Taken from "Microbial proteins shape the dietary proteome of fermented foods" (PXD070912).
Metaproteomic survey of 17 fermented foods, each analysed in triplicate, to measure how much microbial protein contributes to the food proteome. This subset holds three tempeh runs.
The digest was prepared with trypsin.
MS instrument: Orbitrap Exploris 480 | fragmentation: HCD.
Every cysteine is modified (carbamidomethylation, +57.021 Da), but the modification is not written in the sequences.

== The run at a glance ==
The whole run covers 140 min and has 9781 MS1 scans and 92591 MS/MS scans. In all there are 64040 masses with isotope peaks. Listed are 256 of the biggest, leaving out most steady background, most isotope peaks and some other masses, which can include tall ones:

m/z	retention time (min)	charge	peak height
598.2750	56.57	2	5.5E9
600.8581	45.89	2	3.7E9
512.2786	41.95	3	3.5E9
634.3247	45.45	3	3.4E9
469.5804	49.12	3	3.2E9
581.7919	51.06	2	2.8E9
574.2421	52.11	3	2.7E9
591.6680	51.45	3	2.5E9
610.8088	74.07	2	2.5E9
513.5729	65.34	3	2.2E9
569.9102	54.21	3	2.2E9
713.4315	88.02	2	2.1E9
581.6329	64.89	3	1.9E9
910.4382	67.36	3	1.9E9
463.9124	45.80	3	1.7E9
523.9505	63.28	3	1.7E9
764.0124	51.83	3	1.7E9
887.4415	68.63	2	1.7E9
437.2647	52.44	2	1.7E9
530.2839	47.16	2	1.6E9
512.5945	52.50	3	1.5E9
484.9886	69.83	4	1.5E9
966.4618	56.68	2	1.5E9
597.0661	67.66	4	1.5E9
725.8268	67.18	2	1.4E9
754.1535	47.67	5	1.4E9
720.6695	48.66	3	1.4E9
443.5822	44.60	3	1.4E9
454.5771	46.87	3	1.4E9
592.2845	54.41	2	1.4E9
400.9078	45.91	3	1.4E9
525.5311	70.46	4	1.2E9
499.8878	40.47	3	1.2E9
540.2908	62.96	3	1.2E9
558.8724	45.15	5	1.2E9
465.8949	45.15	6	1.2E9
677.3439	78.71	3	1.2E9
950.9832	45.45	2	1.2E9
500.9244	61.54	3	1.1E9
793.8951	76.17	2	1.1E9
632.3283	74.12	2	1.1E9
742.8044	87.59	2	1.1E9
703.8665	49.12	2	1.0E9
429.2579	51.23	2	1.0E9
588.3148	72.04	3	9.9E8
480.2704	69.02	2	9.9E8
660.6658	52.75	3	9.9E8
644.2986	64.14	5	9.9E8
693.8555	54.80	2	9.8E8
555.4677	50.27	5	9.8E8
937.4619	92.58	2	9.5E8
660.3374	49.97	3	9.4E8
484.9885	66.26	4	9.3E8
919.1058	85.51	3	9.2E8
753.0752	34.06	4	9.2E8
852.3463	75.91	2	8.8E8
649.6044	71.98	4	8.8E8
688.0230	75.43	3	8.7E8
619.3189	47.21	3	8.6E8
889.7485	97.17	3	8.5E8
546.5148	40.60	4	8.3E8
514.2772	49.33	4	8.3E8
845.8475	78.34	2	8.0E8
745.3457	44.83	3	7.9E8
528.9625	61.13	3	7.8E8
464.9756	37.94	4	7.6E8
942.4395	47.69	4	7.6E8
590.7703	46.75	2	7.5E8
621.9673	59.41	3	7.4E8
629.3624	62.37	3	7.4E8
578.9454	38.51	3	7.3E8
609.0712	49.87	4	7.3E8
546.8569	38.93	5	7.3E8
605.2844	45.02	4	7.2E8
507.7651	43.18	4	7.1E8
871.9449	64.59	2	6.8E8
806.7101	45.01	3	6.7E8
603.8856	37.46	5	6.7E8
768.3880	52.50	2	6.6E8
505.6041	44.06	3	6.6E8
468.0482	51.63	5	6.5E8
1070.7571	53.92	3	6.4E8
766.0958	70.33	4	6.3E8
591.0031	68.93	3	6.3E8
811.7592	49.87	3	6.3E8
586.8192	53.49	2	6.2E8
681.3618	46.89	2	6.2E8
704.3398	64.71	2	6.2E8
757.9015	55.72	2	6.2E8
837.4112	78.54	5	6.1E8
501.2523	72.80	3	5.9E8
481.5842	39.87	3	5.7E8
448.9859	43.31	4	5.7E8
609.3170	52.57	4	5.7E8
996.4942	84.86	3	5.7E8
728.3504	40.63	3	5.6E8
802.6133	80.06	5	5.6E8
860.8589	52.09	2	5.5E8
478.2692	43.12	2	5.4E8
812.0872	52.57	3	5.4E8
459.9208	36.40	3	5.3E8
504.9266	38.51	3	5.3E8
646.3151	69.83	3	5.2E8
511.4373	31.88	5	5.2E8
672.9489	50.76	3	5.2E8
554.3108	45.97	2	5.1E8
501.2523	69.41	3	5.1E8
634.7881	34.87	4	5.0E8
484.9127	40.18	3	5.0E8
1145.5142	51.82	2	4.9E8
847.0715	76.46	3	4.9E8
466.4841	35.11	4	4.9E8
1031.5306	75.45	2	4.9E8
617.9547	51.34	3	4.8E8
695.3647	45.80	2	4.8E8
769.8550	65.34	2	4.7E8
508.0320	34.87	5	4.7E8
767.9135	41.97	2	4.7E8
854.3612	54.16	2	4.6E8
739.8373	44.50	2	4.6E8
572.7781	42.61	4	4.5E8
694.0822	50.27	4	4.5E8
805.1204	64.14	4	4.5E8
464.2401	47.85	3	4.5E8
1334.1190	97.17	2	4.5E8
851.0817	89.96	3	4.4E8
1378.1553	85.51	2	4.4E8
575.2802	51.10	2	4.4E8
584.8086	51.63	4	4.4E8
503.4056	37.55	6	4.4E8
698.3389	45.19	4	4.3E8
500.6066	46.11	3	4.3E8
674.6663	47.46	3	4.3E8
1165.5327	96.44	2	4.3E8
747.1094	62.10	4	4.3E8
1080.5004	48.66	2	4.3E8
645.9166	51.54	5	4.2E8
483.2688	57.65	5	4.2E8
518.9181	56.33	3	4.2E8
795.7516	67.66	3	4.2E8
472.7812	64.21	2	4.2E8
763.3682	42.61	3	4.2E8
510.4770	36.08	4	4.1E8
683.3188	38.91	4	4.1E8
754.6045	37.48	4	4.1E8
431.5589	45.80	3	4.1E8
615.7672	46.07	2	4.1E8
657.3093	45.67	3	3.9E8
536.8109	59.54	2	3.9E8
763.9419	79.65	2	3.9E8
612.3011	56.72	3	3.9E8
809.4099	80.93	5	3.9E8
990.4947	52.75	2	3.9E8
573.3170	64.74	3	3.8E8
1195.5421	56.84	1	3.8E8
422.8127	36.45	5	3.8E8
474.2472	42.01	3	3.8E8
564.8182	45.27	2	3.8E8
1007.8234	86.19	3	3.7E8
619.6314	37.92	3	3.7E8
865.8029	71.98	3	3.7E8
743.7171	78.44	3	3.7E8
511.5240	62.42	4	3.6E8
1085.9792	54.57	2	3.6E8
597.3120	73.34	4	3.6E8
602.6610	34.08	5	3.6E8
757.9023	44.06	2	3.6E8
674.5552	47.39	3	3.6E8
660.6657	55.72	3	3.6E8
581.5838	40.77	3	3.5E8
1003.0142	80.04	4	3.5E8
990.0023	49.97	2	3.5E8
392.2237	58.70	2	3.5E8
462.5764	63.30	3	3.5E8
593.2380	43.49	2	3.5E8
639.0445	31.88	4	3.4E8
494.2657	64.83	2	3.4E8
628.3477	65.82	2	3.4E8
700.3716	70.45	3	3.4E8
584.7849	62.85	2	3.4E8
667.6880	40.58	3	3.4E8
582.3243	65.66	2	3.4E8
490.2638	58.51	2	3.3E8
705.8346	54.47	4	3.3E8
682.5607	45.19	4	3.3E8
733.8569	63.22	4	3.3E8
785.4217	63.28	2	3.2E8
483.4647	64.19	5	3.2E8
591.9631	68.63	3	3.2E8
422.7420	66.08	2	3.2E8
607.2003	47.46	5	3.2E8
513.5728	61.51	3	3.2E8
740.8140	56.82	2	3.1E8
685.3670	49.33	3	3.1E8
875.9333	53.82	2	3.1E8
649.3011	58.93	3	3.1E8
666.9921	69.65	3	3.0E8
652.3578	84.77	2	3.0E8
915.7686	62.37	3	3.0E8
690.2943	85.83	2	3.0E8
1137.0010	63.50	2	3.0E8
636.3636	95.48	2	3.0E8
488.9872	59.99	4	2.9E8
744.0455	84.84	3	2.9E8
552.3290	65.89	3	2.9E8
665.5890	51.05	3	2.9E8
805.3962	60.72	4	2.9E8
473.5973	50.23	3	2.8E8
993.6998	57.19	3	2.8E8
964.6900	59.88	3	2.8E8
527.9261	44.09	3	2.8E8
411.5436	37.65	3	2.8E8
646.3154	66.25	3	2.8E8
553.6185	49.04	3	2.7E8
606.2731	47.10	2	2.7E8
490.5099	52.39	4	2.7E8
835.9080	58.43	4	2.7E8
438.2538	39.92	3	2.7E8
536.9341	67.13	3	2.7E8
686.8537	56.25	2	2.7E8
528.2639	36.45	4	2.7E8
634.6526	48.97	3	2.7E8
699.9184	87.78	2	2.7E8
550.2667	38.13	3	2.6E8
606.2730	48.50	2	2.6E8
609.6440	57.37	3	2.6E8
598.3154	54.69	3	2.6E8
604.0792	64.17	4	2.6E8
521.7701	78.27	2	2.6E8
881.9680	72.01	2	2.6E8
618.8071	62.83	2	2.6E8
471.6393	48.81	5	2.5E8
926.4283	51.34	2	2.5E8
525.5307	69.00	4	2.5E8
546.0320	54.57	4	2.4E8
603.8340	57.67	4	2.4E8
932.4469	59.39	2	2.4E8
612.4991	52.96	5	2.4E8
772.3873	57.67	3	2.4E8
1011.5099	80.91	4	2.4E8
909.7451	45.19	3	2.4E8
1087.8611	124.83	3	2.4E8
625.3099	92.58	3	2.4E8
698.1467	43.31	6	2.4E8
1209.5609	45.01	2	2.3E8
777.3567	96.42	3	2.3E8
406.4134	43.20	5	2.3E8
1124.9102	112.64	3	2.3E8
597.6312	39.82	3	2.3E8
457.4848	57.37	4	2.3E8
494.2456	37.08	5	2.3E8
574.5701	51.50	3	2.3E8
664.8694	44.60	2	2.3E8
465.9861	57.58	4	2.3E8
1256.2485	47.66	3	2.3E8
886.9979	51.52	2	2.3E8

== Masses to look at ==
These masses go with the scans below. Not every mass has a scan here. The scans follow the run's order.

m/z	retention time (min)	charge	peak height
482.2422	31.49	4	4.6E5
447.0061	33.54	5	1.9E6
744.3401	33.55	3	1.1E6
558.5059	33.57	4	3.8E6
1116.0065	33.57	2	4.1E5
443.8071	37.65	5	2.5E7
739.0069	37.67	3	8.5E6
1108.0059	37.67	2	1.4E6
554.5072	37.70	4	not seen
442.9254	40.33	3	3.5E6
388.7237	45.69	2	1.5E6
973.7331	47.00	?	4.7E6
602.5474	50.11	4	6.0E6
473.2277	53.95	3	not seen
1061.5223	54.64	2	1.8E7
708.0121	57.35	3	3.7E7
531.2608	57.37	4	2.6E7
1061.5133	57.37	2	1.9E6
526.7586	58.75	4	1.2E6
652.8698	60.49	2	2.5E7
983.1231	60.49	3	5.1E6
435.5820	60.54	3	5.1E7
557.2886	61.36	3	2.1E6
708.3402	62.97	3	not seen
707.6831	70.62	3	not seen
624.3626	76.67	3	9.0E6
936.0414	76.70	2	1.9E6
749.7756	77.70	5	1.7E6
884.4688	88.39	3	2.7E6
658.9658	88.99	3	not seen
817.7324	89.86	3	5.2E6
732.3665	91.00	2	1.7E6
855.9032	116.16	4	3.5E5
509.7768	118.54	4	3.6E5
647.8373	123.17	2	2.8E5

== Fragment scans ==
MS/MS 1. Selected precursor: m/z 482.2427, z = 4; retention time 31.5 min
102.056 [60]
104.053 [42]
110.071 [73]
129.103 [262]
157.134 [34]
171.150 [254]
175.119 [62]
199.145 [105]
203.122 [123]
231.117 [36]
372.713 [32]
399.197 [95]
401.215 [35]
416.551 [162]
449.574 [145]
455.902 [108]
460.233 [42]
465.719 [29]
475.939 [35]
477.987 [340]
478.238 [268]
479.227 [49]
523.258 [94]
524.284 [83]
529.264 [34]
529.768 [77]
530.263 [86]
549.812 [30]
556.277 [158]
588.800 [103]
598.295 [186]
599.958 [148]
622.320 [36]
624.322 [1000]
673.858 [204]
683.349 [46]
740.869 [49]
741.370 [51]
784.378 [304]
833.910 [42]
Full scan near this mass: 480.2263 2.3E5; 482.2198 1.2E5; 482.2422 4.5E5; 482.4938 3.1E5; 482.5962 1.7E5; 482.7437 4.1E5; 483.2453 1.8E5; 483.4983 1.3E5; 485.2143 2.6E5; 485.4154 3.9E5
ID: KMVSDAVHKREDEPER (confidence 0.99)
Annotation: 102.06 is imm(E); 104.05 is imm(M); 110.07 is imm(H); 175.12 is y1+; 399.20 is y9+++; 401.22 is y3+; 455.90 is y11+++; 465.72 is y7++; 477.99 is precursor-NH3++++; 478.24 is precursor-NH3++++ M+1; 523.26 is y13+++; 529.77 is y8++; 530.26 is y4+; 556.28 is y14+++; 598.30 is y9++; 599.96 is y15+++; 683.35 is y11++; 740.87 is y12++; 741.37 is y12++ M+1; 784.38 is y13++; 833.91 is y14++

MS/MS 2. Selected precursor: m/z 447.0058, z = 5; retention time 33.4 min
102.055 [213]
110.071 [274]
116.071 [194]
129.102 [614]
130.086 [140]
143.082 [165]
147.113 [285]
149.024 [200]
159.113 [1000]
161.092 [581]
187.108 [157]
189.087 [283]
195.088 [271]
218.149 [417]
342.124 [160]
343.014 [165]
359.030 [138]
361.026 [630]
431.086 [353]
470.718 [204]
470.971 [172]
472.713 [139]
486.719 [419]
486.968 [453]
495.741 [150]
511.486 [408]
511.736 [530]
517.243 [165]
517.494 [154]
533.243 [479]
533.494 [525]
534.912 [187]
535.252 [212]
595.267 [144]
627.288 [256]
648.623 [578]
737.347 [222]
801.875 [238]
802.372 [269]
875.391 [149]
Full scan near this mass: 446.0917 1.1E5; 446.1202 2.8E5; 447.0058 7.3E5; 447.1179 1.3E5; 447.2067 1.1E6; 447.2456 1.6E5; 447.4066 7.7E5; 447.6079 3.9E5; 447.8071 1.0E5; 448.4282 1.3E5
ID: TSVGHM(+15.99)PSTKEEGHDFQEAK (confidence 0.90)
Annotation: 102.06 is imm(E); 110.07 is imm(H); 129.10 is y1-H2O+; 130.09 is y1-NH3+; 147.11 is y1+; 161.09 is a2+; 189.09 is b2+; 218.15 is y2+; 342.12 is internal GHM(+15.99); 648.62 is y17+++; 737.35 is y6+; 801.88 is y14++; 802.37 is y14++ M+1; 875.39 is y15++

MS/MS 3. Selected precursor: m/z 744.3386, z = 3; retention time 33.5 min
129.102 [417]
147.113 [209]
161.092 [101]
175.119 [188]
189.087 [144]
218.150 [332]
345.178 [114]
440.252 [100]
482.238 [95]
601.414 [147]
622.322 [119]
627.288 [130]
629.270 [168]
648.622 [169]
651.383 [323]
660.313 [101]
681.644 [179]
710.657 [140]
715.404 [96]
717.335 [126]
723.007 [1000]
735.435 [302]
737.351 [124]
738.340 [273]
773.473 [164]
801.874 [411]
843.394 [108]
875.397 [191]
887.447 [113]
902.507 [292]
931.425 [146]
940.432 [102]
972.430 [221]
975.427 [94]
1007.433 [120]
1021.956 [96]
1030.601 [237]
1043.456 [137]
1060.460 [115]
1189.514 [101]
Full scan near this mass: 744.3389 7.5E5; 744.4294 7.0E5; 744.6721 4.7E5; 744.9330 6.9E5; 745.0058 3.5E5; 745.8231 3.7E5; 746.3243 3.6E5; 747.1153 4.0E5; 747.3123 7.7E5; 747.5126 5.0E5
Same neutral mass as scan 2, at another charge and at about the same time. Recurring here: scan 2's b2+, y1+, y2+, y6+, y14++, y15++ and y17+++.
ID: TSVGHM(+15.99)PSTKEEGHDFQEAK (confidence 0.99)
Annotation: 129.10 is y1-H2O+; 147.11 is y1+; 161.09 is a2+; 189.09 is b2+; 218.15 is y2+; 345.18 is b4+; 482.24 is b5+; 622.32 is y5+; 629.27 is b6+; 648.62 is y17+++; 681.64 is y18+++; 710.66 is y19+++; 723.01 is precursor-CH4SO+++; 737.35 is y6+; 738.34 is precursor-H2O+++; 801.87 is y14++; 843.39 is y15-CH4SO++; 875.40 is y15++; 931.43 is y8+; 940.43 is y17-CH4SO++; 972.43 is y17++; 1007.43 is b18++; 1021.96 is y18++; 1060.46 is y9+; 1189.51 is y10+

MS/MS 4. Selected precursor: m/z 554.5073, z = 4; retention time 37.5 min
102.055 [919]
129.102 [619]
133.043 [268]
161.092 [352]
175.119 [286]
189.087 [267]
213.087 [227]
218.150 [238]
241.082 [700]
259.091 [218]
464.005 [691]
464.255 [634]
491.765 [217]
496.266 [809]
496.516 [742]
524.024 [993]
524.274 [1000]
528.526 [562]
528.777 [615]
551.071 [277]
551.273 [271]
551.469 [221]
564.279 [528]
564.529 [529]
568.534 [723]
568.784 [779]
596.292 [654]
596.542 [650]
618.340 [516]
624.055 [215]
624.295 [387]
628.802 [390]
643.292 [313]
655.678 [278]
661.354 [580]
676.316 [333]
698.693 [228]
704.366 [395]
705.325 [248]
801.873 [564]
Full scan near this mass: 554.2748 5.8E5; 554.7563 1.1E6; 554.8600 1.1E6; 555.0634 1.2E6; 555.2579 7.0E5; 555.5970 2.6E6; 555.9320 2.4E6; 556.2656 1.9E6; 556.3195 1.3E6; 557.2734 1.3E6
Against scan 2, the neutral mass is about 15.99 Da lighter. Shared peaks include scan 2's b2+, y2+ and y14++. Shifted by that mass, divided by the ion's charge: scan 2's y17+++ to 643.29.
ID: TSVGHMPSTKEEGHDFQEAK (confidence 0.85)
Annotation: 102.06 is imm(E); 129.10 is y1-H2O+; 161.09 is a2+; 189.09 is b2+; 218.15 is y2+; 643.29 is y17+++; 676.32 is y18+++; 705.33 is y19+++; 801.87 is y14++

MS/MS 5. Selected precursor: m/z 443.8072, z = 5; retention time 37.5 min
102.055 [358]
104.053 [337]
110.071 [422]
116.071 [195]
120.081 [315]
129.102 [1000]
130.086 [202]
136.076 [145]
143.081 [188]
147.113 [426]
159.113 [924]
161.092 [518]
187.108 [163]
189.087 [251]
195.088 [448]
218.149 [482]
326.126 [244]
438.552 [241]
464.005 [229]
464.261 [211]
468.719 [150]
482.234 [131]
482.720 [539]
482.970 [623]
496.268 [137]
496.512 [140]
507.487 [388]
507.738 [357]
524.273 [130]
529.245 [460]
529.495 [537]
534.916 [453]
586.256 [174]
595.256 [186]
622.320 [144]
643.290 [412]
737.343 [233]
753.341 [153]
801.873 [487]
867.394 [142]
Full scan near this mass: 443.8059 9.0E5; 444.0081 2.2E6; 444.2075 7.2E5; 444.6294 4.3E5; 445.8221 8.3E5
Same neutral mass as scan 4, in a different charge state and at about the same time. Shared peaks include that scan's b2+, y2+, y14++ and y17+++.
ID: TSVGHMPSTKEEGHDFQEAK (confidence 0.99)
Annotation: 102.06 is imm(E); 104.05 is imm(M); 110.07 is imm(H); 120.08 is imm(F); 129.10 is y1-H2O+; 130.09 is y1-NH3+; 147.11 is y1+; 159.11 is internal SV-CO; 161.09 is a2+; 187.11 is internal SV; 189.09 is b2+; 195.09 is internal GH; 218.15 is y2+; 326.13 is internal GHM; 482.23 is b5+; 534.92 is y14+++; 586.26 is y10-H2O++; 595.26 is y10++; 622.32 is y5+; 643.29 is y17+++; 737.34 is y6+; 753.34 is y13++; 801.87 is y14++; 867.39 is y15++

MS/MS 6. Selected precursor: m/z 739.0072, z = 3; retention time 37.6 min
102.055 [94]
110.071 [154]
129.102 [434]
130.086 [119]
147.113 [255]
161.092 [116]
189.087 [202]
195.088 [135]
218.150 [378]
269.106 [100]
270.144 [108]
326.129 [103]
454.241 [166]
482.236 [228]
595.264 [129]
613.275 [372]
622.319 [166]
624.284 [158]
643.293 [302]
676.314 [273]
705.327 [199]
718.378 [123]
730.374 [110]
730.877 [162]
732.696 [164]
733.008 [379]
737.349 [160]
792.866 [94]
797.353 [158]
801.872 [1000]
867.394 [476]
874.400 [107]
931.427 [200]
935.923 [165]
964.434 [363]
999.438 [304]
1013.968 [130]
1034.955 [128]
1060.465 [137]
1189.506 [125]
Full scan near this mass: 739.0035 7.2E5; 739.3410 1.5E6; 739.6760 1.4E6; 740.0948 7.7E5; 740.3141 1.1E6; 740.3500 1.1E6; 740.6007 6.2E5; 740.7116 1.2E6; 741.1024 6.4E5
The same neutral mass as scan 5, in a different charge state and at about the same time. Shared peaks include that scan's y1+, y2+, y5+, y6+, y10++, y14++, y15++ and y17+++.
ID: TSVGHMPSTKEEGHDFQEAK (confidence 0.99)
Annotation: 102.06 is imm(E); 110.07 is imm(H); 129.10 is y1-H2O+; 130.09 is y1-NH3+; 147.11 is y1+; 161.09 is a2+; 189.09 is b2+; 195.09 is internal GH; 218.15 is y2+; 269.11 is internal HM; 270.14 is b3-H2O+; 326.13 is internal GHM; 454.24 is a5+; 482.24 is b5+; 595.26 is y10++; 613.28 is b6+; 622.32 is y5+; 643.29 is y17+++; 676.31 is y18+++; 705.33 is y19+++; 733.01 is precursor-H2O+++; 737.35 is y6+; 792.87 is y14-H2O++; 801.87 is y14++; 867.39 is y15++; 874.40 is y7+; 931.43 is y8+; 935.92 is y16++; 964.43 is y17++; 999.44 is b18++; 1013.97 is y18++; 1034.96 is b19++; 1060.47 is y9+; 1189.51 is y10+

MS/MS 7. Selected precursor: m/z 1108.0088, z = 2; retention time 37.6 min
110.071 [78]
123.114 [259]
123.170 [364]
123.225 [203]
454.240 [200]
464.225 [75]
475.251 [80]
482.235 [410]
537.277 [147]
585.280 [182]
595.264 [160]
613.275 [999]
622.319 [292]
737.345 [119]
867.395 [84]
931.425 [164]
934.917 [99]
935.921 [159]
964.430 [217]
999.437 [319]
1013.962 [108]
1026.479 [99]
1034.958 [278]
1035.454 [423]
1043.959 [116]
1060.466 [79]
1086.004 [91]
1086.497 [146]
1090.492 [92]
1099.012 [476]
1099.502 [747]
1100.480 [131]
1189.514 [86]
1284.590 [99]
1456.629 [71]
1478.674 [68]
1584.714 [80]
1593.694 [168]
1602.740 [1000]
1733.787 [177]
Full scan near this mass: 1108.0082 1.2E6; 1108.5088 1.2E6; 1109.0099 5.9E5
The same neutral mass as scan 6, in a different charge state and at about the same time. The peaks in common include scan 6's y8+, y9+, y10+, y10++, y15++, y16++, y17++ and y18++.
ID: TSVGHMPSTKEEGHDFQEAK (confidence 0.99)
Annotation: 110.07 is imm(H); 454.24 is a5+; 464.23 is b5-H2O+; 475.25 is y4+; 482.24 is b5+; 585.28 is a6+; 595.26 is y10++; 613.28 is b6+; 622.32 is y5+; 737.35 is y6+; 867.40 is y15++; 931.43 is y8+; 934.92 is b17++; 935.92 is y16++; 964.43 is y17++; 999.44 is b18++; 1013.96 is y18++; 1034.96 is b19++; 1035.45 is b19++ M+1; 1060.47 is y9+; 1099.01 is precursor-H2O++; 1099.50 is precursor-NH3++; 1189.51 is y10+; 1284.59 is b12+; 1478.67 is b14+; 1584.71 is y14-H2O+; 1593.69 is b15+; 1602.74 is y14+; 1733.79 is y15+

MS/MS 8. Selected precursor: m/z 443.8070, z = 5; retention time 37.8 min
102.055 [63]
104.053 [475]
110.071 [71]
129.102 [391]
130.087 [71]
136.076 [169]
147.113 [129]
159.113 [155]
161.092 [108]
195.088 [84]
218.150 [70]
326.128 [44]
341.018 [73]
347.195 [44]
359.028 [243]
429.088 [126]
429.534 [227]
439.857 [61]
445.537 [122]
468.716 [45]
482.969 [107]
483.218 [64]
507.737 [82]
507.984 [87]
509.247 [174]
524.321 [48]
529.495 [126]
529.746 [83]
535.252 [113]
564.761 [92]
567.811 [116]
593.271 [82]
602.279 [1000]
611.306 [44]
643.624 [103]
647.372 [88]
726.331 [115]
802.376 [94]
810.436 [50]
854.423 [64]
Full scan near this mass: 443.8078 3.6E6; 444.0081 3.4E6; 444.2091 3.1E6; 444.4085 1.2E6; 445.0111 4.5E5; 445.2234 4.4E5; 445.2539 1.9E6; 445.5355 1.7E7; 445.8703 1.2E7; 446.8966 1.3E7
ID: TSVGHMPSTKEEGHDFQEAK (confidence 0.60)
Annotation: 102.06 is imm(E); 104.05 is imm(M); 110.07 is imm(H); 129.10 is y1-H2O+; 130.09 is y1-NH3+; 147.11 is y1+; 161.09 is a2+; 218.15 is y2+; 347.20 is y3+

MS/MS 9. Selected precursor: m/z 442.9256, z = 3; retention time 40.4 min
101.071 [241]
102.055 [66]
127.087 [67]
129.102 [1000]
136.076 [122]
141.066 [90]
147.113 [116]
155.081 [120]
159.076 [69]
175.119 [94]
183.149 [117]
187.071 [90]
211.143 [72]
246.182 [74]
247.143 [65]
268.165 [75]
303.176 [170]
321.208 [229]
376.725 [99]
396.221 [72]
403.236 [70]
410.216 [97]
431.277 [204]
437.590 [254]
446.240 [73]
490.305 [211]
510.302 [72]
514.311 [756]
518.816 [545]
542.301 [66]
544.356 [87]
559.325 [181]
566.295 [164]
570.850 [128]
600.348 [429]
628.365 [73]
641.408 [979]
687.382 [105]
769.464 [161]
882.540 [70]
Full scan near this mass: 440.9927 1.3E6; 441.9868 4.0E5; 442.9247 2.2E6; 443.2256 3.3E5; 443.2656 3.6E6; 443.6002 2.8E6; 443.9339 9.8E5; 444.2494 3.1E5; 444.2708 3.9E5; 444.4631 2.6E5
ID: ADLPGLKKEEVK (confidence 0.45); or ADIPGLKKEEVK (confidence 0.45)
The sequence fits with Ile and with Leu.
Annotation for the first candidate: 102.06 is imm(E); 129.10 is y1-H2O+; 147.11 is y1+; 159.08 is a2+; 187.07 is b2+; 246.18 is y2+; 514.31 is y9++; 570.85 is y10++; 628.37 is y11++

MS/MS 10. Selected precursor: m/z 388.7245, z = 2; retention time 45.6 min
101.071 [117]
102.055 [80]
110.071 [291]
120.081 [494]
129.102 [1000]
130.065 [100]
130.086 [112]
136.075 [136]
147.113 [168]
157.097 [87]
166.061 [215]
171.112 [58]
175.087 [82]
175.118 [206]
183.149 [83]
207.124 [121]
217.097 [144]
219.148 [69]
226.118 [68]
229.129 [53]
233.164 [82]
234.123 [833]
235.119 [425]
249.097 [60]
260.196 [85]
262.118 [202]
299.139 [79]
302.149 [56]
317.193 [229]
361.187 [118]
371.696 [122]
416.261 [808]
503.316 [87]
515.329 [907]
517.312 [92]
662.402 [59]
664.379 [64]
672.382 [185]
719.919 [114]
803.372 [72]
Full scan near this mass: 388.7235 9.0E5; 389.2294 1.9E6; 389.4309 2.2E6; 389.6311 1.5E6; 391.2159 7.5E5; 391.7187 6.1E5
ID: NFVVAAR (confidence 0.98)
Annotation: 120.08 is imm(F); 171.11 is internal VA; 175.12 is y1+; 229.13 is y2-NH3+; 234.12 is a2+; 262.12 is b2+; 317.19 is y3+; 361.19 is b3+; 416.26 is y4+; 515.33 is y5+; 662.40 is y6+

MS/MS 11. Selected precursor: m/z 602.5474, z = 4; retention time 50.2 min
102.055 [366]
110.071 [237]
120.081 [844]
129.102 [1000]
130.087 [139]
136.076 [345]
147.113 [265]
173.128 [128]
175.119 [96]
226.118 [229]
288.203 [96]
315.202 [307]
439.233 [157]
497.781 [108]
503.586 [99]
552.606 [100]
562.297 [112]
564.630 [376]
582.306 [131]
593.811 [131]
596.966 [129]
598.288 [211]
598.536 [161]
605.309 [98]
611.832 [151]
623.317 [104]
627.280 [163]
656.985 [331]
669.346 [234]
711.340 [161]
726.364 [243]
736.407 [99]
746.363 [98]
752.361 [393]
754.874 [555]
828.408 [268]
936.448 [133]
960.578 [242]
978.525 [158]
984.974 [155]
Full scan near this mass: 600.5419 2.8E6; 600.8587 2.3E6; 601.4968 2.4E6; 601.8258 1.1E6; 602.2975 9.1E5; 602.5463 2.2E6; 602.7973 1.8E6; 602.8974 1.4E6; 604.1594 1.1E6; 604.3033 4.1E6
ID: KFYPSEFGNDVDRTHAVEPAK (confidence 0.99)
Annotation: 102.06 is imm(E); 110.07 is imm(H); 120.08 is imm(F); 129.10 is y1-H2O+; 130.09 is y1-NH3+; 136.08 is imm(Y); 147.11 is y1+; 315.20 is y3+; 439.23 is b3+; 503.59 is y14+++; 552.61 is y15+++; 562.30 is y10++; 598.29 is precursor-NH3++++; 598.54 is precursor-NH3++++ M+1; 605.31 is b5-H2O+; 611.83 is y11++; 623.32 is b5+; 656.99 is y18+++; 669.35 is y12++; 711.34 is y19+++; 726.36 is y13++; 746.36 is y14-NH3++; 752.36 is b6+; 754.87 is y14++; 828.41 is y15++; 936.45 is y17++; 984.97 is y18++

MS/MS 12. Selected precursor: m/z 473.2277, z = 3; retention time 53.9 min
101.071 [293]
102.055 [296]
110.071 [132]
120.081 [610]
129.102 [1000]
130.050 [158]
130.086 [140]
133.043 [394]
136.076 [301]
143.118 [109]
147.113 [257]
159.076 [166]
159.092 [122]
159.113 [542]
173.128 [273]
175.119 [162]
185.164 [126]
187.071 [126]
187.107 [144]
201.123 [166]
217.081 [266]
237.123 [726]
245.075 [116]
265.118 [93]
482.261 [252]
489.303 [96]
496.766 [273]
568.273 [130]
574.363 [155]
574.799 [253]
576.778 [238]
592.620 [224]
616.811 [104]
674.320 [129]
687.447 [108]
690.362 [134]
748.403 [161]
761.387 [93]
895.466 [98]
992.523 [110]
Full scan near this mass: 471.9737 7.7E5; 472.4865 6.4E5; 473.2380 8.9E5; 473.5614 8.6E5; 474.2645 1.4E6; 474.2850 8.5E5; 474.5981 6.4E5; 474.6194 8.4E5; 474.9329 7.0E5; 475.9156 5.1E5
ID: TYCPFCVDVKK via the M+1 peak (confidence 0.99)
Annotation: 120.08 is imm(F); 129.10 is y1-H2O+; 130.09 is y1-NH3+; 133.04 is imm(C(cam)); 136.08 is imm(Y); 147.11 is y1+; 237.12 is a2+; 265.12 is b2+; 489.30 is y4+; 496.77 is y8++; 568.27 is y9-NH3++; 576.78 is y9++; 748.40 is y6+; 895.47 is y7+; 992.52 is y8+

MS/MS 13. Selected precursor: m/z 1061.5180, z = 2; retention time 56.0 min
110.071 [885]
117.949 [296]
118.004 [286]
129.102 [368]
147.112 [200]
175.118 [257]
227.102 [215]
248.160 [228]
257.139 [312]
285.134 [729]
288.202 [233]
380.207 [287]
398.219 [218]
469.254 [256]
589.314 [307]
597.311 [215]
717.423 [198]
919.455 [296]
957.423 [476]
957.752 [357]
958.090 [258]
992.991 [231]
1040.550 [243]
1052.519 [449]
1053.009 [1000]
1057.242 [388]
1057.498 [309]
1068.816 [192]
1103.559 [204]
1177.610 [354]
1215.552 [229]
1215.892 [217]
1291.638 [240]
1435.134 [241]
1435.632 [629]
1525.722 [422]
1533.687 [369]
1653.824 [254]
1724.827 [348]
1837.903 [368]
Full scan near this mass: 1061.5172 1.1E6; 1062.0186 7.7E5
ID: HFLAQSFNTN(+0.98)EDTAEKLR (confidence 0.45); or HFLAQSFN(+0.98)TNEDTAEKLR (confidence 0.40)
Too few site-determining ions to place the modification firmly.
Annotation for the first candidate: 110.07 is imm(H); 175.12 is y1+; 257.14 is a2+; 285.13 is b2+; 288.20 is y2+; 380.21 is b3-H2O+; 398.22 is b3+; 469.25 is b4+; 597.31 is b5+; 717.42 is y6+; 919.46 is y16++; 992.99 is y17++; 1052.52 is precursor-H2O++; 1053.01 is precursor-NH3++; 1291.64 is y11+; 1525.72 is y13+; 1724.83 is y15+; 1837.90 is y16+

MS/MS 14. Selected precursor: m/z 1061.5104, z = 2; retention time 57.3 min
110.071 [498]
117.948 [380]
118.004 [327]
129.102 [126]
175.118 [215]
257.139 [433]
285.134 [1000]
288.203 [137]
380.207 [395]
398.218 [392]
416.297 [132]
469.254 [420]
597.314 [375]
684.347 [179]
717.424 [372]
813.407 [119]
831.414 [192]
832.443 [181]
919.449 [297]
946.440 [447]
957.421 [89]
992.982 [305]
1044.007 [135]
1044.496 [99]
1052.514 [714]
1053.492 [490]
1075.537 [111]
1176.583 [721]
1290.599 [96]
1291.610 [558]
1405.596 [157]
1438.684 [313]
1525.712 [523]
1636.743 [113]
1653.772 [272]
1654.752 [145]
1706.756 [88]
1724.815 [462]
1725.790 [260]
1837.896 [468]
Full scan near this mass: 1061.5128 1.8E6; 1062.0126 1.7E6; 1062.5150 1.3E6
ID: HFLAQSFN(+0.98)TNEDTAEKLR (confidence 0.99)
Annotation: 110.07 is imm(H); 175.12 is y1+; 257.14 is a2+; 285.13 is b2+; 288.20 is y2+; 380.21 is b3-H2O+; 398.22 is b3+; 416.30 is y3+; 469.25 is b4+; 597.31 is b5+; 684.35 is b6+; 717.42 is y6+; 813.41 is b7-H2O+; 831.41 is b7+; 919.45 is y16++; 946.44 is b8+; 992.98 is y17++; 1052.51 is precursor-H2O++; 1075.54 is y9+; 1176.58 is y10+; 1291.61 is y11+; 1405.60 is b12+; 1438.68 is y12+; 1525.71 is y13+; 1636.74 is y14-NH3+; 1653.77 is y14+; 1724.82 is y15+; 1837.90 is y16+

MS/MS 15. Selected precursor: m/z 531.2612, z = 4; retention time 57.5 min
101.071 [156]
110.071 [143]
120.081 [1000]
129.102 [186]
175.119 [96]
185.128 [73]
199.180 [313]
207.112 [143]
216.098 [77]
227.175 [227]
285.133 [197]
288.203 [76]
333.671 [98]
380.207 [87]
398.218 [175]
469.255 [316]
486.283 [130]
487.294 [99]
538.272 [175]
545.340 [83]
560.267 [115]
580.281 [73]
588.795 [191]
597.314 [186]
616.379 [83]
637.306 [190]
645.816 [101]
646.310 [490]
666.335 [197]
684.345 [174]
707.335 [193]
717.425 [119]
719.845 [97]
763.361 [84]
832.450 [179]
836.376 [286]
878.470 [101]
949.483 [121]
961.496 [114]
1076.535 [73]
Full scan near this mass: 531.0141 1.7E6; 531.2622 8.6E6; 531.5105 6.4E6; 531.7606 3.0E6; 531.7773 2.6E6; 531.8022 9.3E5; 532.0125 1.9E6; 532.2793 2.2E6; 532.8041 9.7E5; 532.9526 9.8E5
The same neutral mass as scan 14, at another charge and at about the same time. Shared peaks include scan 14's b2+, b3+, b4+, b5+, b6+, y1+, y2+ and y6+.
ID: HFLAQSFN(+0.98)TNEDTAEKLR (confidence 0.95)
Annotation: 101.07 is imm(Q); 110.07 is imm(H); 120.08 is imm(F); 175.12 is y1+; 185.13 is internal LA; 216.10 is internal QS; 285.13 is b2+; 288.20 is y2+; 333.67 is b6-H2O++; 380.21 is b3-H2O+; 398.22 is b3+; 469.26 is b4+; 538.27 is y9++; 545.34 is y4+; 580.28 is b5-NH3+; 588.80 is y10++; 597.31 is b5+; 616.38 is y5+; 637.31 is y11-H2O++; 646.31 is y11++; 666.34 is b6-H2O+; 684.35 is b6+; 717.43 is y6+; 719.85 is y12++; 763.36 is y13++; 832.45 is y7+; 961.50 is y8+

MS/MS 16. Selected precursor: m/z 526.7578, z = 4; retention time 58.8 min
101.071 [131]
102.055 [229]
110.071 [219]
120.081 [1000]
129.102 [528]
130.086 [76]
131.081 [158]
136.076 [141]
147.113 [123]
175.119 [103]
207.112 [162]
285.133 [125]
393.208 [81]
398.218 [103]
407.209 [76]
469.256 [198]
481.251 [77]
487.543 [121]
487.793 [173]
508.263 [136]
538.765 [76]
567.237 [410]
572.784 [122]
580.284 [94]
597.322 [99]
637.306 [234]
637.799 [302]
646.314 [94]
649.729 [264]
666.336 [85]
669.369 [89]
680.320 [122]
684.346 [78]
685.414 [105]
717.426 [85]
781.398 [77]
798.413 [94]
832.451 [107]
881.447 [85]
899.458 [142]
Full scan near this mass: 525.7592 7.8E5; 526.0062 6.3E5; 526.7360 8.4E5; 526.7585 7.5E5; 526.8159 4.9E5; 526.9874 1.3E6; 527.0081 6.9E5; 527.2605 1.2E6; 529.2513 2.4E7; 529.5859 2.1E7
Compared with scan 14, the neutral mass is about 18.00 Da lighter. The peaks in common include scan 14's b2+, b3+, b4+, b6+, y1+ and y6+.
ID: HFLAQSFNTN(-17.03)EDTAEKLR (confidence 0.65); or HFLAQSFN(-17.03)TNEDTAEKLR (confidence 0.05)
Too few site-determining ions to place the modification firmly.
Annotation for the first candidate: 101.07 is imm(Q); 102.06 is imm(E); 110.07 is imm(H); 120.08 is imm(F); 175.12 is y1+; 285.13 is b2+; 398.22 is b3+; 407.21 is b7-H2O++; 469.26 is b4+; 481.25 is y8++; 580.28 is y10++; 637.31 is y11++; 666.34 is b6-H2O+; 684.35 is b6+; 717.43 is y6+; 832.45 is y7+

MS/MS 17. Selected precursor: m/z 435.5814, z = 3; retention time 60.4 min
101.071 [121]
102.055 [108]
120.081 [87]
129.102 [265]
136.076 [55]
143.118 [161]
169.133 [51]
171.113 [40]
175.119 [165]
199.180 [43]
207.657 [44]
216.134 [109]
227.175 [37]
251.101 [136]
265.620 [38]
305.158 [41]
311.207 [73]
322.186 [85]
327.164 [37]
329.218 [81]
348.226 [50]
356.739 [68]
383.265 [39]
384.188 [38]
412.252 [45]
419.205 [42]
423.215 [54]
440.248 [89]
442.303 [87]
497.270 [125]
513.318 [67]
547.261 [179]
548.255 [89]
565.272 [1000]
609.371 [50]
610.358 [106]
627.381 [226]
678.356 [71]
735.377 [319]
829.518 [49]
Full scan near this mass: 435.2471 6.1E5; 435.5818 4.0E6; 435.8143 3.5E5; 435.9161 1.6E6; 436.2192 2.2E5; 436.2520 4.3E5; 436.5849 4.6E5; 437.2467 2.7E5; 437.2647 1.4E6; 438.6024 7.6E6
ID: SKLLQGIENFR (confidence 0.99)
Annotation: 101.07 is imm(Q); 102.06 is imm(E); 120.08 is imm(F); 143.12 is internal GI-CO; 171.11 is internal GI; 175.12 is y1+; 199.18 is internal LL-CO; 216.13 is b2+; 227.18 is internal LL; 305.16 is y2-NH3+; 311.21 is b3-H2O+; 322.19 is y2+; 329.22 is b3+; 412.25 is internal LLQG; 419.21 is y3-NH3+; 423.22 is y7-H2O++; 442.30 is b4+; 547.26 is y4-H2O+; 565.27 is y4+; 609.37 is b6-H2O+; 610.36 is b6-NH3+; 627.38 is b6+; 678.36 is y5+; 735.38 is y6+

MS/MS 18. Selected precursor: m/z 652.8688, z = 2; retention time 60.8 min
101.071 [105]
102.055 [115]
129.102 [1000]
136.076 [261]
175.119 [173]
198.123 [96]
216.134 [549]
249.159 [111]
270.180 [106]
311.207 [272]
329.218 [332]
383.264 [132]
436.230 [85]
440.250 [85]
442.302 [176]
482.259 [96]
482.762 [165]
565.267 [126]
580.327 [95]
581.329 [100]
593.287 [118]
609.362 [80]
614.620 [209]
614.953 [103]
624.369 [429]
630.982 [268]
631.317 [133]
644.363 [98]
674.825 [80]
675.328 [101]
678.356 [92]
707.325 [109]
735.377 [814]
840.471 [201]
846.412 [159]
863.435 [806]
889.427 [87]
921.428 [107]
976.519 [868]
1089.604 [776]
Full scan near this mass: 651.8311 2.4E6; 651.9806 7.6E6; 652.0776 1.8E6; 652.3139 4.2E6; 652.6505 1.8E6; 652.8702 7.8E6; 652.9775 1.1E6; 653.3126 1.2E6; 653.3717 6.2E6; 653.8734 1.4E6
The same neutral mass as scan 17, in a different charge state and at about the same time. The peaks in common include scan 17's b2+, b3+, b4+, y1+, y4+, y5+ and y6+.
ID: SKLLQGIENFR (confidence 0.99)
Annotation: 101.07 is imm(Q); 102.06 is imm(E); 175.12 is y1+; 198.12 is b2-H2O+; 216.13 is b2+; 311.21 is b3-H2O+; 329.22 is b3+; 436.23 is y3+; 442.30 is b4+; 565.27 is y4+; 678.36 is y5+; 735.38 is y6+; 846.41 is y7-NH3+; 863.44 is y7+; 976.52 is y8+; 1089.60 is y9+

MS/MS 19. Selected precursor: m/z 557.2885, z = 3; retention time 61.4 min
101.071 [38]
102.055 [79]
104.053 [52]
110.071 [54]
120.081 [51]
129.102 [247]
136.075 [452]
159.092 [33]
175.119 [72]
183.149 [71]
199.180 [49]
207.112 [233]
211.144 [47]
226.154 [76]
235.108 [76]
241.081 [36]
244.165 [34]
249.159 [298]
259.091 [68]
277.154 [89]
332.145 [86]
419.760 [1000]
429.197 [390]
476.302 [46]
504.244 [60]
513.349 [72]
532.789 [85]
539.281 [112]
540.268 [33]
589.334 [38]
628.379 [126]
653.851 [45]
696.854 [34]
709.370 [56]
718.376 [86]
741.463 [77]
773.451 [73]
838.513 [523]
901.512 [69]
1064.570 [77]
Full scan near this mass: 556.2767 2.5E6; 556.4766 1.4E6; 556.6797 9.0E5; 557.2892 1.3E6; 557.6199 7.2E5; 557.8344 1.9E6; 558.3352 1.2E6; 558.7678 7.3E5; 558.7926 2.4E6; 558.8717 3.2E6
ID: AYEEIYQEDLIKR (confidence 0.90)
Annotation: 101.07 is imm(Q); 102.06 is imm(E); 136.08 is imm(Y); 175.12 is y1+; 207.11 is a2+; 235.11 is b2+; 532.79 is y8++; 589.33 is y9++; 653.85 is y10++; 709.37 is y11-H2O++; 718.38 is y11++; 773.45 is y6+; 901.51 is y7+; 1064.57 is y8+
Probably co-isolated: YLPLDLRPK/2 at m/z 557.83, with 244.17 is y2+; 277.15 is b2+; 513.35 is y4+; 628.38 is y5+; 741.46 is y6+; 838.51 is y7+

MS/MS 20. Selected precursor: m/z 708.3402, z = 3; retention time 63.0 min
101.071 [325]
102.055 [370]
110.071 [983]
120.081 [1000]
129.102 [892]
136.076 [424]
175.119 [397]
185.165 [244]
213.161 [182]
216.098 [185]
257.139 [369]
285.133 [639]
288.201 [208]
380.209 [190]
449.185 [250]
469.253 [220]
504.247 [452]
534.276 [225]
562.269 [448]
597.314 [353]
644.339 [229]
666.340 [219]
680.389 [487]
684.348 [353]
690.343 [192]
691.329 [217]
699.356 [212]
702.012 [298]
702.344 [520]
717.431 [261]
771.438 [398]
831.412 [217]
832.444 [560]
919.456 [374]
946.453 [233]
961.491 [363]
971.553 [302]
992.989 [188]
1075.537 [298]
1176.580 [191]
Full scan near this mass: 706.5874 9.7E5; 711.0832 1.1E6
ID: HFLAQSFN(+0.98)TNEDTAEKLR via the M+1 peak (confidence 0.90)
Annotation: 101.07 is imm(Q); 102.06 is imm(E); 110.07 is imm(H); 120.08 is imm(F); 175.12 is y1+; 216.10 is internal QS; 257.14 is a2+; 285.13 is b2+; 288.20 is y2+; 380.21 is b3-H2O+; 469.25 is b4+; 597.31 is b5+; 666.34 is b6-H2O+; 684.35 is b6+; 702.01 is precursor-H2O+++; 702.34 is precursor-NH3+++; 717.43 is y6+; 831.41 is b7+; 832.44 is y7+; 919.46 is y16++; 946.45 is b8+; 961.49 is y8+; 992.99 is y17++; 1075.54 is y9+; 1176.58 is y10+

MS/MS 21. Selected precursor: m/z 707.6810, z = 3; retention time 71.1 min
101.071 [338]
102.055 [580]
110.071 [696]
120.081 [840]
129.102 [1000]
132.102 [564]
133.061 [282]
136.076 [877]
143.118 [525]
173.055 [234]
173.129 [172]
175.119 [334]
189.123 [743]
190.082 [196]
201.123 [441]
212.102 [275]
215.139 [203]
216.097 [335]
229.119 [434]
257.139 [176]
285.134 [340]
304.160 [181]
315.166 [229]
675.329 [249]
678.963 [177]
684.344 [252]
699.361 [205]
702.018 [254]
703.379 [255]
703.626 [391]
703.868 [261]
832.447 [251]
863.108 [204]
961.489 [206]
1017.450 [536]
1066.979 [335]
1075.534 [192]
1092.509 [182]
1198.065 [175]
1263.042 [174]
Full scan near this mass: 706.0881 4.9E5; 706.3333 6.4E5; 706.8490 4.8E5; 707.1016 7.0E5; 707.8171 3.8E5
Relative to scan 14, this peptide measures about 0.99 Da lighter. Recurring here: that scan's b2+, b6+, y1+ and y9+.
ID: HFLAQSFNTNEDTAEKLR (confidence 0.90)
Annotation: 101.07 is imm(Q); 102.06 is imm(E); 110.07 is imm(H); 120.08 is imm(F); 175.12 is y1+; 257.14 is a2+; 285.13 is b2+; 684.34 is b6+; 832.45 is y7+; 961.49 is y8+; 1075.53 is y9+

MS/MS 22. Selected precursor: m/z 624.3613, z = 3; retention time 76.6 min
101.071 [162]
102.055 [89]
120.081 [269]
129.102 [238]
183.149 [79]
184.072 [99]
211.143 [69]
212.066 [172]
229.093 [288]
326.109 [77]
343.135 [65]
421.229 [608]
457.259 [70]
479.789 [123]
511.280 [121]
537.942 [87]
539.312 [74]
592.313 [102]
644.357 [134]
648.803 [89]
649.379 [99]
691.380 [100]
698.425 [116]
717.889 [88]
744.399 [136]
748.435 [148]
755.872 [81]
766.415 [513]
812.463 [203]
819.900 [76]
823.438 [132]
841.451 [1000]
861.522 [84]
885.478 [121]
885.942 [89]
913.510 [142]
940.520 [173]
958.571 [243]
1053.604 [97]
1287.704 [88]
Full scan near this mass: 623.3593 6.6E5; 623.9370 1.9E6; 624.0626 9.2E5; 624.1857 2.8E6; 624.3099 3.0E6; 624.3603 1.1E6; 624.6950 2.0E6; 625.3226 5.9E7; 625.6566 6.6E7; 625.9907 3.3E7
ID: RLVLSENTPLVVQFQK (confidence 0.90)
Annotation: 101.07 is imm(Q); 102.06 is imm(E); 120.08 is imm(F); 129.10 is y1-H2O+; 457.26 is b8++; 479.79 is y8++; 698.43 is b6+; 748.44 is y6+; 812.46 is b7+; 861.52 is y7+; 913.51 is b8+; 958.57 is y8+
Probably co-isolated: NNNPFSFLVPPKESQR/3 at m/z 625.32, with 229.09 is b2+; 343.14 is b3+; 744.40 is y6+; 841.45 is y7+; 940.52 is y8+; 1053.60 is y9+; 1287.70 is y11+

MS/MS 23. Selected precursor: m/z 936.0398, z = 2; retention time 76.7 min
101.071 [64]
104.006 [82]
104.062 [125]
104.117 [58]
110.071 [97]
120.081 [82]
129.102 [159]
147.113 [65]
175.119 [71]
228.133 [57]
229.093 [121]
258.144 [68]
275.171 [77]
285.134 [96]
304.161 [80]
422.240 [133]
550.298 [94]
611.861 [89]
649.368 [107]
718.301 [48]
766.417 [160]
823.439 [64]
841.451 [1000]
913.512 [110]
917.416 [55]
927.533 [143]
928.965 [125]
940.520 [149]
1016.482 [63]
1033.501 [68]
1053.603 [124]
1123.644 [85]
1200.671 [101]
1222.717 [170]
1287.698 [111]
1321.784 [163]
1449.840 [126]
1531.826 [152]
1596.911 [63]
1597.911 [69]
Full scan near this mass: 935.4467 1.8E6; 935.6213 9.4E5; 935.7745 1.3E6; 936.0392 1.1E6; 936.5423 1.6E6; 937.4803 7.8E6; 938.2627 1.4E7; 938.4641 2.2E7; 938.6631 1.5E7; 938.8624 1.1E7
ID: RLVLSENTPLVVQFQK (confidence 0.90)
Annotation: 101.07 is imm(Q); 120.08 is imm(F); 129.10 is y1-H2O+; 147.11 is y1+; 258.14 is y2-NH3+; 275.17 is y2+; 422.24 is y3+; 550.30 is y4+; 611.86 is b11++; 649.37 is y5+; 913.51 is b8+; 927.53 is precursor-NH3++; 1123.64 is b10+; 1222.72 is b11+; 1321.78 is b12+; 1449.84 is b13+; 1596.91 is b14+; 1597.91 is b14+ M+1

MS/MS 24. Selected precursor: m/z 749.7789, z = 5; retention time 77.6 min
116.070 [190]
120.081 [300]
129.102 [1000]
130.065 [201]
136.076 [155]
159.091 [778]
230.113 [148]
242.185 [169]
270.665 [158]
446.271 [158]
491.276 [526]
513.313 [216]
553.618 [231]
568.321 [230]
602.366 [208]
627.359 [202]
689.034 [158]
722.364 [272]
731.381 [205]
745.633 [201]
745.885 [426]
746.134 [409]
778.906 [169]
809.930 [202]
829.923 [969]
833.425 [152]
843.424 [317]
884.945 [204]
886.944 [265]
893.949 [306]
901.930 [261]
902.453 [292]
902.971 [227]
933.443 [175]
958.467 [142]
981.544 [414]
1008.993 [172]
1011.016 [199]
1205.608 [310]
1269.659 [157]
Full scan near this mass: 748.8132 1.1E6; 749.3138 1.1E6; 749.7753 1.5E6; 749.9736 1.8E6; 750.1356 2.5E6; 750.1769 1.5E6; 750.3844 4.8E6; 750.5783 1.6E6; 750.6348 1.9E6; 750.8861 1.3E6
ID: LKPDNRIESEGGFIETWNPNNKPFQCAGVALSR (confidence 0.90)
Annotation: 120.08 is imm(F); 159.09 is imm(W); 242.19 is b2+; 446.27 is y4+; 553.62 is y15+++; 602.37 is y6+; 722.36 is b13++; 778.91 is b14++; 829.92 is y15++; 833.43 is y8+; 843.42 is b15++; 884.95 is b16-H2O++; 886.94 is y16++; 893.95 is b16++; 1205.61 is y11+

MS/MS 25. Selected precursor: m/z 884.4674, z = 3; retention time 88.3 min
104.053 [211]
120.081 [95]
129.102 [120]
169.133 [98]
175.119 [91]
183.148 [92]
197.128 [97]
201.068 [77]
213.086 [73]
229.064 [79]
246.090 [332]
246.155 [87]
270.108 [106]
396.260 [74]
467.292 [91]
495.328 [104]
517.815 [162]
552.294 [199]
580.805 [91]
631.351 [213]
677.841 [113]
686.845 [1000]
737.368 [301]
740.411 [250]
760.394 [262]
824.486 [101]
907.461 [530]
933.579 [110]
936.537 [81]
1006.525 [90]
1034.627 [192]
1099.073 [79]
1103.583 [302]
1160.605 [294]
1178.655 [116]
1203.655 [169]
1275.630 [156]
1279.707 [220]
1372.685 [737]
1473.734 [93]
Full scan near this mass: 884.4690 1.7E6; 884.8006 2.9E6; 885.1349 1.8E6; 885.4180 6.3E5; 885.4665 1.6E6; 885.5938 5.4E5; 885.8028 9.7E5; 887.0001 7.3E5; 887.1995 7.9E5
ID: MNPIGKVPVLETPDGPVFESNAIAR (confidence 0.99)
Annotation: 104.05 is imm(M); 120.08 is imm(F); 169.13 is internal VP-CO; 175.12 is y1+; 197.13 is internal VP; 213.09 is internal PD; 229.06 is b2-NH3+; 246.09 is b2+; 246.16 is y2+; 270.11 is internal PDG; 396.26 is internal PIGK; 495.33 is internal PIGKV; 552.29 is y10++; 580.81 is y11++; 631.35 is y6+; 677.84 is y13-H2O++; 686.85 is y13++; 737.37 is y14++; 740.41 is b7+; 760.39 is y7+; 907.46 is y8+; 936.54 is b9+; 1006.53 is y9+; 1103.58 is y10+; 1160.61 is y11+; 1178.66 is b11+; 1203.66 is y23++; 1275.63 is y12+; 1279.71 is b12+; 1372.69 is y13+; 1473.73 is y14+

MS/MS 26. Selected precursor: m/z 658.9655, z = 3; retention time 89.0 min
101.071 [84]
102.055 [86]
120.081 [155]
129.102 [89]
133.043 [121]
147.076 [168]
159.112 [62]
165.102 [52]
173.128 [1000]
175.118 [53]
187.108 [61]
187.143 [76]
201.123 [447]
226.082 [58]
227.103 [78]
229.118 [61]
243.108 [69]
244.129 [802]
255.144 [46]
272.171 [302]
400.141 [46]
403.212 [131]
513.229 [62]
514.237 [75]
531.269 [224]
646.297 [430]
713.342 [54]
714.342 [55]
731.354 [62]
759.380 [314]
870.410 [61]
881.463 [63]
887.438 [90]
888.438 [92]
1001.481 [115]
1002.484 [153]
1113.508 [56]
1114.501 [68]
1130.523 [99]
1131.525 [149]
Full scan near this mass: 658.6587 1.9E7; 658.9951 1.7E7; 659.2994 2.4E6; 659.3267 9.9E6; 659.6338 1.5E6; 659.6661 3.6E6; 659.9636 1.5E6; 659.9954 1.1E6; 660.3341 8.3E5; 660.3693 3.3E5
ID: VSDDEFNNYKLVFCPQ (confidence 0.60)
Annotation: 101.07 is imm(Q); 102.06 is imm(E); 120.08 is imm(F); 133.04 is imm(C(cam)); 147.08 is y1+; 159.11 is a2+; 187.11 is b2+; 227.10 is y2-NH3+; 244.13 is y2+

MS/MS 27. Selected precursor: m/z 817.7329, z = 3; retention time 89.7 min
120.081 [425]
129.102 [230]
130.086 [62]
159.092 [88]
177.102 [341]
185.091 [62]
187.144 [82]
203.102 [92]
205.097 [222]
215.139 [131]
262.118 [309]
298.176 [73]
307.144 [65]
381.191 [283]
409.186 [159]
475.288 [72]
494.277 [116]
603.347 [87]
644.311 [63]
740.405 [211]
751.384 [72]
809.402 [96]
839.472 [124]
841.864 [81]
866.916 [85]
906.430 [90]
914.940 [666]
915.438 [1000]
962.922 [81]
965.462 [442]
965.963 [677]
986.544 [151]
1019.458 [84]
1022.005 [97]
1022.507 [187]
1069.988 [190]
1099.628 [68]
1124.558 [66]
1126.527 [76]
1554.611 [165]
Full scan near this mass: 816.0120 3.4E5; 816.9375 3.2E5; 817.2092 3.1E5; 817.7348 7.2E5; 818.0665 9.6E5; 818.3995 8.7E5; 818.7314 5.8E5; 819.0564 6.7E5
ID: GFGFITPDDGSEELFVHQSQIK (confidence 0.99)
Annotation: 120.08 is imm(F); 129.10 is y1-H2O+; 130.09 is y1-NH3+; 177.10 is a2+; 187.14 is internal IT-CO; 205.10 is b2+; 215.14 is internal IT; 262.12 is b3+; 381.19 is a4+; 409.19 is b4+; 475.29 is y4+; 603.35 is y5+; 740.41 is y6+; 751.38 is y13++; 839.47 is y7+; 906.43 is y16-NH3++; 914.94 is y16++; 915.44 is y16++ M+1; 965.46 is y17++; 965.96 is y17++ M+1; 986.54 is y8+; 1022.01 is y18++; 1022.51 is y18++ M+1; 1099.63 is y9+

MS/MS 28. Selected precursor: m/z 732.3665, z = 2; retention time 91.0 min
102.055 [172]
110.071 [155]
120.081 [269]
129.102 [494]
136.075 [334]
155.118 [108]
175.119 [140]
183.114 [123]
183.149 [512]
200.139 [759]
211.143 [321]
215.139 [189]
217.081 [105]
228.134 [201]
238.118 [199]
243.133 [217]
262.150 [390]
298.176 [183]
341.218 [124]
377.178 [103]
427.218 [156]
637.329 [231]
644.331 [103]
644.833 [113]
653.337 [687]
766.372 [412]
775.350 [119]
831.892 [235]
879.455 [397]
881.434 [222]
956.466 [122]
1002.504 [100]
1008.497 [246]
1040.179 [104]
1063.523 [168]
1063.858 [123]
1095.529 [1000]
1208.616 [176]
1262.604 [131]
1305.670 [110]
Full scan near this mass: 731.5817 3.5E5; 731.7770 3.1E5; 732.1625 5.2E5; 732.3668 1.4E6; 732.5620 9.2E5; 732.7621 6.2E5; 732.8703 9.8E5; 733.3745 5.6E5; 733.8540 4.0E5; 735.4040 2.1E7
ID: ASPLSEIEFLDSR (confidence 0.90)
Annotation: 102.06 is imm(E); 120.08 is imm(F); 175.12 is y1+; 183.15 is internal PL-CO; 211.14 is internal PL; 215.14 is internal EI-CO; 217.08 is internal SE; 228.13 is a3+; 238.12 is b3-H2O+; 243.13 is internal EI; 262.15 is y2+; 298.18 is internal SPL; 377.18 is y3+; 427.22 is internal PLSE; 637.33 is y5+; 644.33 is y11-H2O++; 644.83 is y11-H2O++ M+1; 653.34 is y11++; 766.37 is y6+; 879.46 is y7+; 956.47 is b9-H2O+; 1008.50 is y8+; 1095.53 is y9+; 1208.62 is y10+; 1305.67 is y11+

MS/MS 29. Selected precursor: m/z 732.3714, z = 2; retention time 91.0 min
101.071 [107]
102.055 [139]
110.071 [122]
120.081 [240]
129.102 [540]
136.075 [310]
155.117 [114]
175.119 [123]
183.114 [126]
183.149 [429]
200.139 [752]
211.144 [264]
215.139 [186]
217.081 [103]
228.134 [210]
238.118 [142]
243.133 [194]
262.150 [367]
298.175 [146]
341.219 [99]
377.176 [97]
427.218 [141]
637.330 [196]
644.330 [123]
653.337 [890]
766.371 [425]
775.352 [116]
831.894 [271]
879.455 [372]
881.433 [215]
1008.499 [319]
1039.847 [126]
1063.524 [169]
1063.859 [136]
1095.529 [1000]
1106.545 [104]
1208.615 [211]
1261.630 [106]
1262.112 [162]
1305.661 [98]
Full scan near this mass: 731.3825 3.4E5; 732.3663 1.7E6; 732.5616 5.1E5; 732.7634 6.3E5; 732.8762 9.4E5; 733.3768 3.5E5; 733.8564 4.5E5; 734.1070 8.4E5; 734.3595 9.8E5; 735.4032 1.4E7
The same precursor as scan 28 and at about the same time. Shared peaks include scan 28's y5+, y6+, y7+, y8+, y9+, y10+, y11+ and y11++.
ID: ASPLSEIEFLDSR (confidence 0.99)
Annotation: 102.06 is imm(E); 120.08 is imm(F); 175.12 is y1+; 183.15 is internal PL-CO; 211.14 is internal PL; 215.14 is internal EI-CO; 217.08 is internal SE; 228.13 is a3+; 238.12 is b3-H2O+; 243.13 is internal EI; 262.15 is y2+; 298.18 is internal SPL; 377.18 is y3+; 427.22 is internal PLSE; 637.33 is y5+; 644.33 is y11-H2O++; 653.34 is y11++; 766.37 is y6+; 879.46 is y7+; 1008.50 is y8+; 1095.53 is y9+; 1208.62 is y10+; 1305.66 is y11+

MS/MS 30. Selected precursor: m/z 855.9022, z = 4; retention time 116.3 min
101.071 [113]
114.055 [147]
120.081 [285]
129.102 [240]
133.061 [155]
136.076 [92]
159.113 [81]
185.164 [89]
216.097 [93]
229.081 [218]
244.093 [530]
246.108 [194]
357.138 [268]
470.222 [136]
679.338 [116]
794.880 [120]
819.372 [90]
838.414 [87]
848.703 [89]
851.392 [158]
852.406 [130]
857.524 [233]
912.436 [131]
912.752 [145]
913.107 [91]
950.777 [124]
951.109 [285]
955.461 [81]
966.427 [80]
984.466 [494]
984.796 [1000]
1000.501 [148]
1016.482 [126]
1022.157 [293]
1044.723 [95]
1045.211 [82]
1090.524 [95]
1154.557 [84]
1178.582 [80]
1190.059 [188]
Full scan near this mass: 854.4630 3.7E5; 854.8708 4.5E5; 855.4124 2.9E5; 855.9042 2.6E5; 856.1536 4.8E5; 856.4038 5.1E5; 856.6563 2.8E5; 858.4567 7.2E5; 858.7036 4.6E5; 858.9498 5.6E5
ID: (+42.01)-ADQLTDDQIAEFKEAFSLFDKDGDGCITTK (confidence 0.90)
Annotation: 101.07 is imm(Q); 114.06 is b1+; 120.08 is imm(F); 129.10 is y1-H2O+; 216.10 is internal DQ-CO; 229.08 is b2+; 244.09 is internal DQ; 357.14 is b3+; 470.22 is b4+; 679.34 is y6+; 851.39 is y8+; 852.41 is y15++; 912.44 is y24+++; 950.78 is y25+++; 951.11 is y25+++ M+1; 966.43 is y9+; 984.47 is y26+++; 984.80 is y26+++ M+1; 1016.48 is y18++; 1022.16 is y27+++; 1154.56 is y20++; 1190.06 is y21++

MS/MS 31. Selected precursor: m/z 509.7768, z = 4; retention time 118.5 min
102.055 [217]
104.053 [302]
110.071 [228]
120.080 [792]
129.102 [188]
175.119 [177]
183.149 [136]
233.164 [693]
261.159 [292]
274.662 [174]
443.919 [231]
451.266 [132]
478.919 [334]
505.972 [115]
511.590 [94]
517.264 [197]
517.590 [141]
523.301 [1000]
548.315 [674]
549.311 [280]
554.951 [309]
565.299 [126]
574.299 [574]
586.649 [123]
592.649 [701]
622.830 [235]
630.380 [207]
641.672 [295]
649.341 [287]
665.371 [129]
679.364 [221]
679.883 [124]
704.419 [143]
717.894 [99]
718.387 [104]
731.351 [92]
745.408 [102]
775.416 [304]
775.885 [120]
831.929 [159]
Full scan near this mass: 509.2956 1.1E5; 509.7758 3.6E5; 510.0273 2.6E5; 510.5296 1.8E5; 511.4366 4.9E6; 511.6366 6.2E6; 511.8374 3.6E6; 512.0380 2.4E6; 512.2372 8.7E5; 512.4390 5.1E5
ID: unknown

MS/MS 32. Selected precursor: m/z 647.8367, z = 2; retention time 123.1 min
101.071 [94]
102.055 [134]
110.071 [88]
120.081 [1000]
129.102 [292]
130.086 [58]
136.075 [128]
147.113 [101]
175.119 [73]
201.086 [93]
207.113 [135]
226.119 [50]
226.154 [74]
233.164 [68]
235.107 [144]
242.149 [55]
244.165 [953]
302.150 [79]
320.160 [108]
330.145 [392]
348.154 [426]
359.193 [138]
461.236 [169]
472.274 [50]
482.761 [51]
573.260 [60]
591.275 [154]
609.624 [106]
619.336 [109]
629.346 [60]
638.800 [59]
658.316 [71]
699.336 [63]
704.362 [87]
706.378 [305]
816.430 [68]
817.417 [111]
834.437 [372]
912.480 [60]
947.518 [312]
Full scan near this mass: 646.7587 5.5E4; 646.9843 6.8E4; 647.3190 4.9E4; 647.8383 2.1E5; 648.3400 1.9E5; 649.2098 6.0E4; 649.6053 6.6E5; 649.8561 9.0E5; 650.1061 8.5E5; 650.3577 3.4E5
ID: (+42.01)-ASFLQSFLDPK (confidence 0.99)
Annotation: 101.07 is imm(Q); 120.08 is imm(F); 129.10 is y1-H2O+; 130.09 is y1-NH3+; 147.11 is y1+; 201.09 is b2+; 207.11 is internal SF-CO; 226.15 is y2-H2O+; 235.11 is internal SF; 242.15 is internal LQ; 244.17 is y2+; 320.16 is a3+; 330.15 is b3-H2O+; 348.15 is b3+; 359.19 is y3+; 461.24 is b4+; 472.27 is y4+; 619.34 is y5+; 658.32 is b6-H2O+; 706.38 is y6+; 816.43 is y7-H2O+; 817.42 is y7-NH3+; 834.44 is y7+; 947.52 is y8+

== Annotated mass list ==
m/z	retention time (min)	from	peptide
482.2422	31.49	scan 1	KMVSDAVHKREDEPER
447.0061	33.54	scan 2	TSVGHM(+15.99)PSTKEEGHDFQEAK
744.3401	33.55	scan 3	TSVGHM(+15.99)PSTKEEGHDFQEAK
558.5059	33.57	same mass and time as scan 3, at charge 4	TSVGHM(+15.99)PSTKEEGHDFQEAK
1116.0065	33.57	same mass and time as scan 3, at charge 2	TSVGHM(+15.99)PSTKEEGHDFQEAK
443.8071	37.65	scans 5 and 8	TSVGHMPSTKEEGHDFQEAK
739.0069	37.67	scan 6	TSVGHMPSTKEEGHDFQEAK
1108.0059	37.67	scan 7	TSVGHMPSTKEEGHDFQEAK
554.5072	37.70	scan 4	TSVGHMPSTKEEGHDFQEAK
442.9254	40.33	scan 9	ADLPGLKKEEVK (I or L uncertain)
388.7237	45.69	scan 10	NFVVAAR
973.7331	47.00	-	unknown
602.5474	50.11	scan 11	KFYPSEFGNDVDRTHAVEPAK
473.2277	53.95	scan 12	TYCPFCVDVKK via the M+1 peak
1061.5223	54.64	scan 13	HFLAQSFNTN(+0.98)EDTAEKLR (site uncertain)
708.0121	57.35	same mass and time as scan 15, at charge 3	HFLAQSFN(+0.98)TNEDTAEKLR
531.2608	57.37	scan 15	HFLAQSFN(+0.98)TNEDTAEKLR
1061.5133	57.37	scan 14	HFLAQSFN(+0.98)TNEDTAEKLR
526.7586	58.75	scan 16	HFLAQSFNTN(-17.03)EDTAEKLR (uncertain)
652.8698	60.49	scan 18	SKLLQGIENFR
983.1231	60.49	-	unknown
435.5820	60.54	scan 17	SKLLQGIENFR
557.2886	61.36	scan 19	AYEEIYQEDLIKR
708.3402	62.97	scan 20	HFLAQSFN(+0.98)TNEDTAEKLR via the M+1 peak
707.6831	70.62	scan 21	HFLAQSFNTNEDTAEKLR
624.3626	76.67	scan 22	RLVLSENTPLVVQFQK
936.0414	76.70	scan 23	RLVLSENTPLVVQFQK
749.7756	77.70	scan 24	LKPDNRIESEGGFIETWNPNNKPFQCAGVALSR
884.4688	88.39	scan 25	MNPIGKVPVLETPDGPVFESNAIAR
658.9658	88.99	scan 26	VSDDEFNNYKLVFCPQ (uncertain)
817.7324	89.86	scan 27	GFGFITPDDGSEELFVHQSQIK
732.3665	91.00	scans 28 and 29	ASPLSEIEFLDSR
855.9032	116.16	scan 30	(+42.01)-ADQLTDDQIAEFKEAFSLFDKDGDGCITTK
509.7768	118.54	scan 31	unknown
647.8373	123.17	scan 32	(+42.01)-ASFLQSFLDPK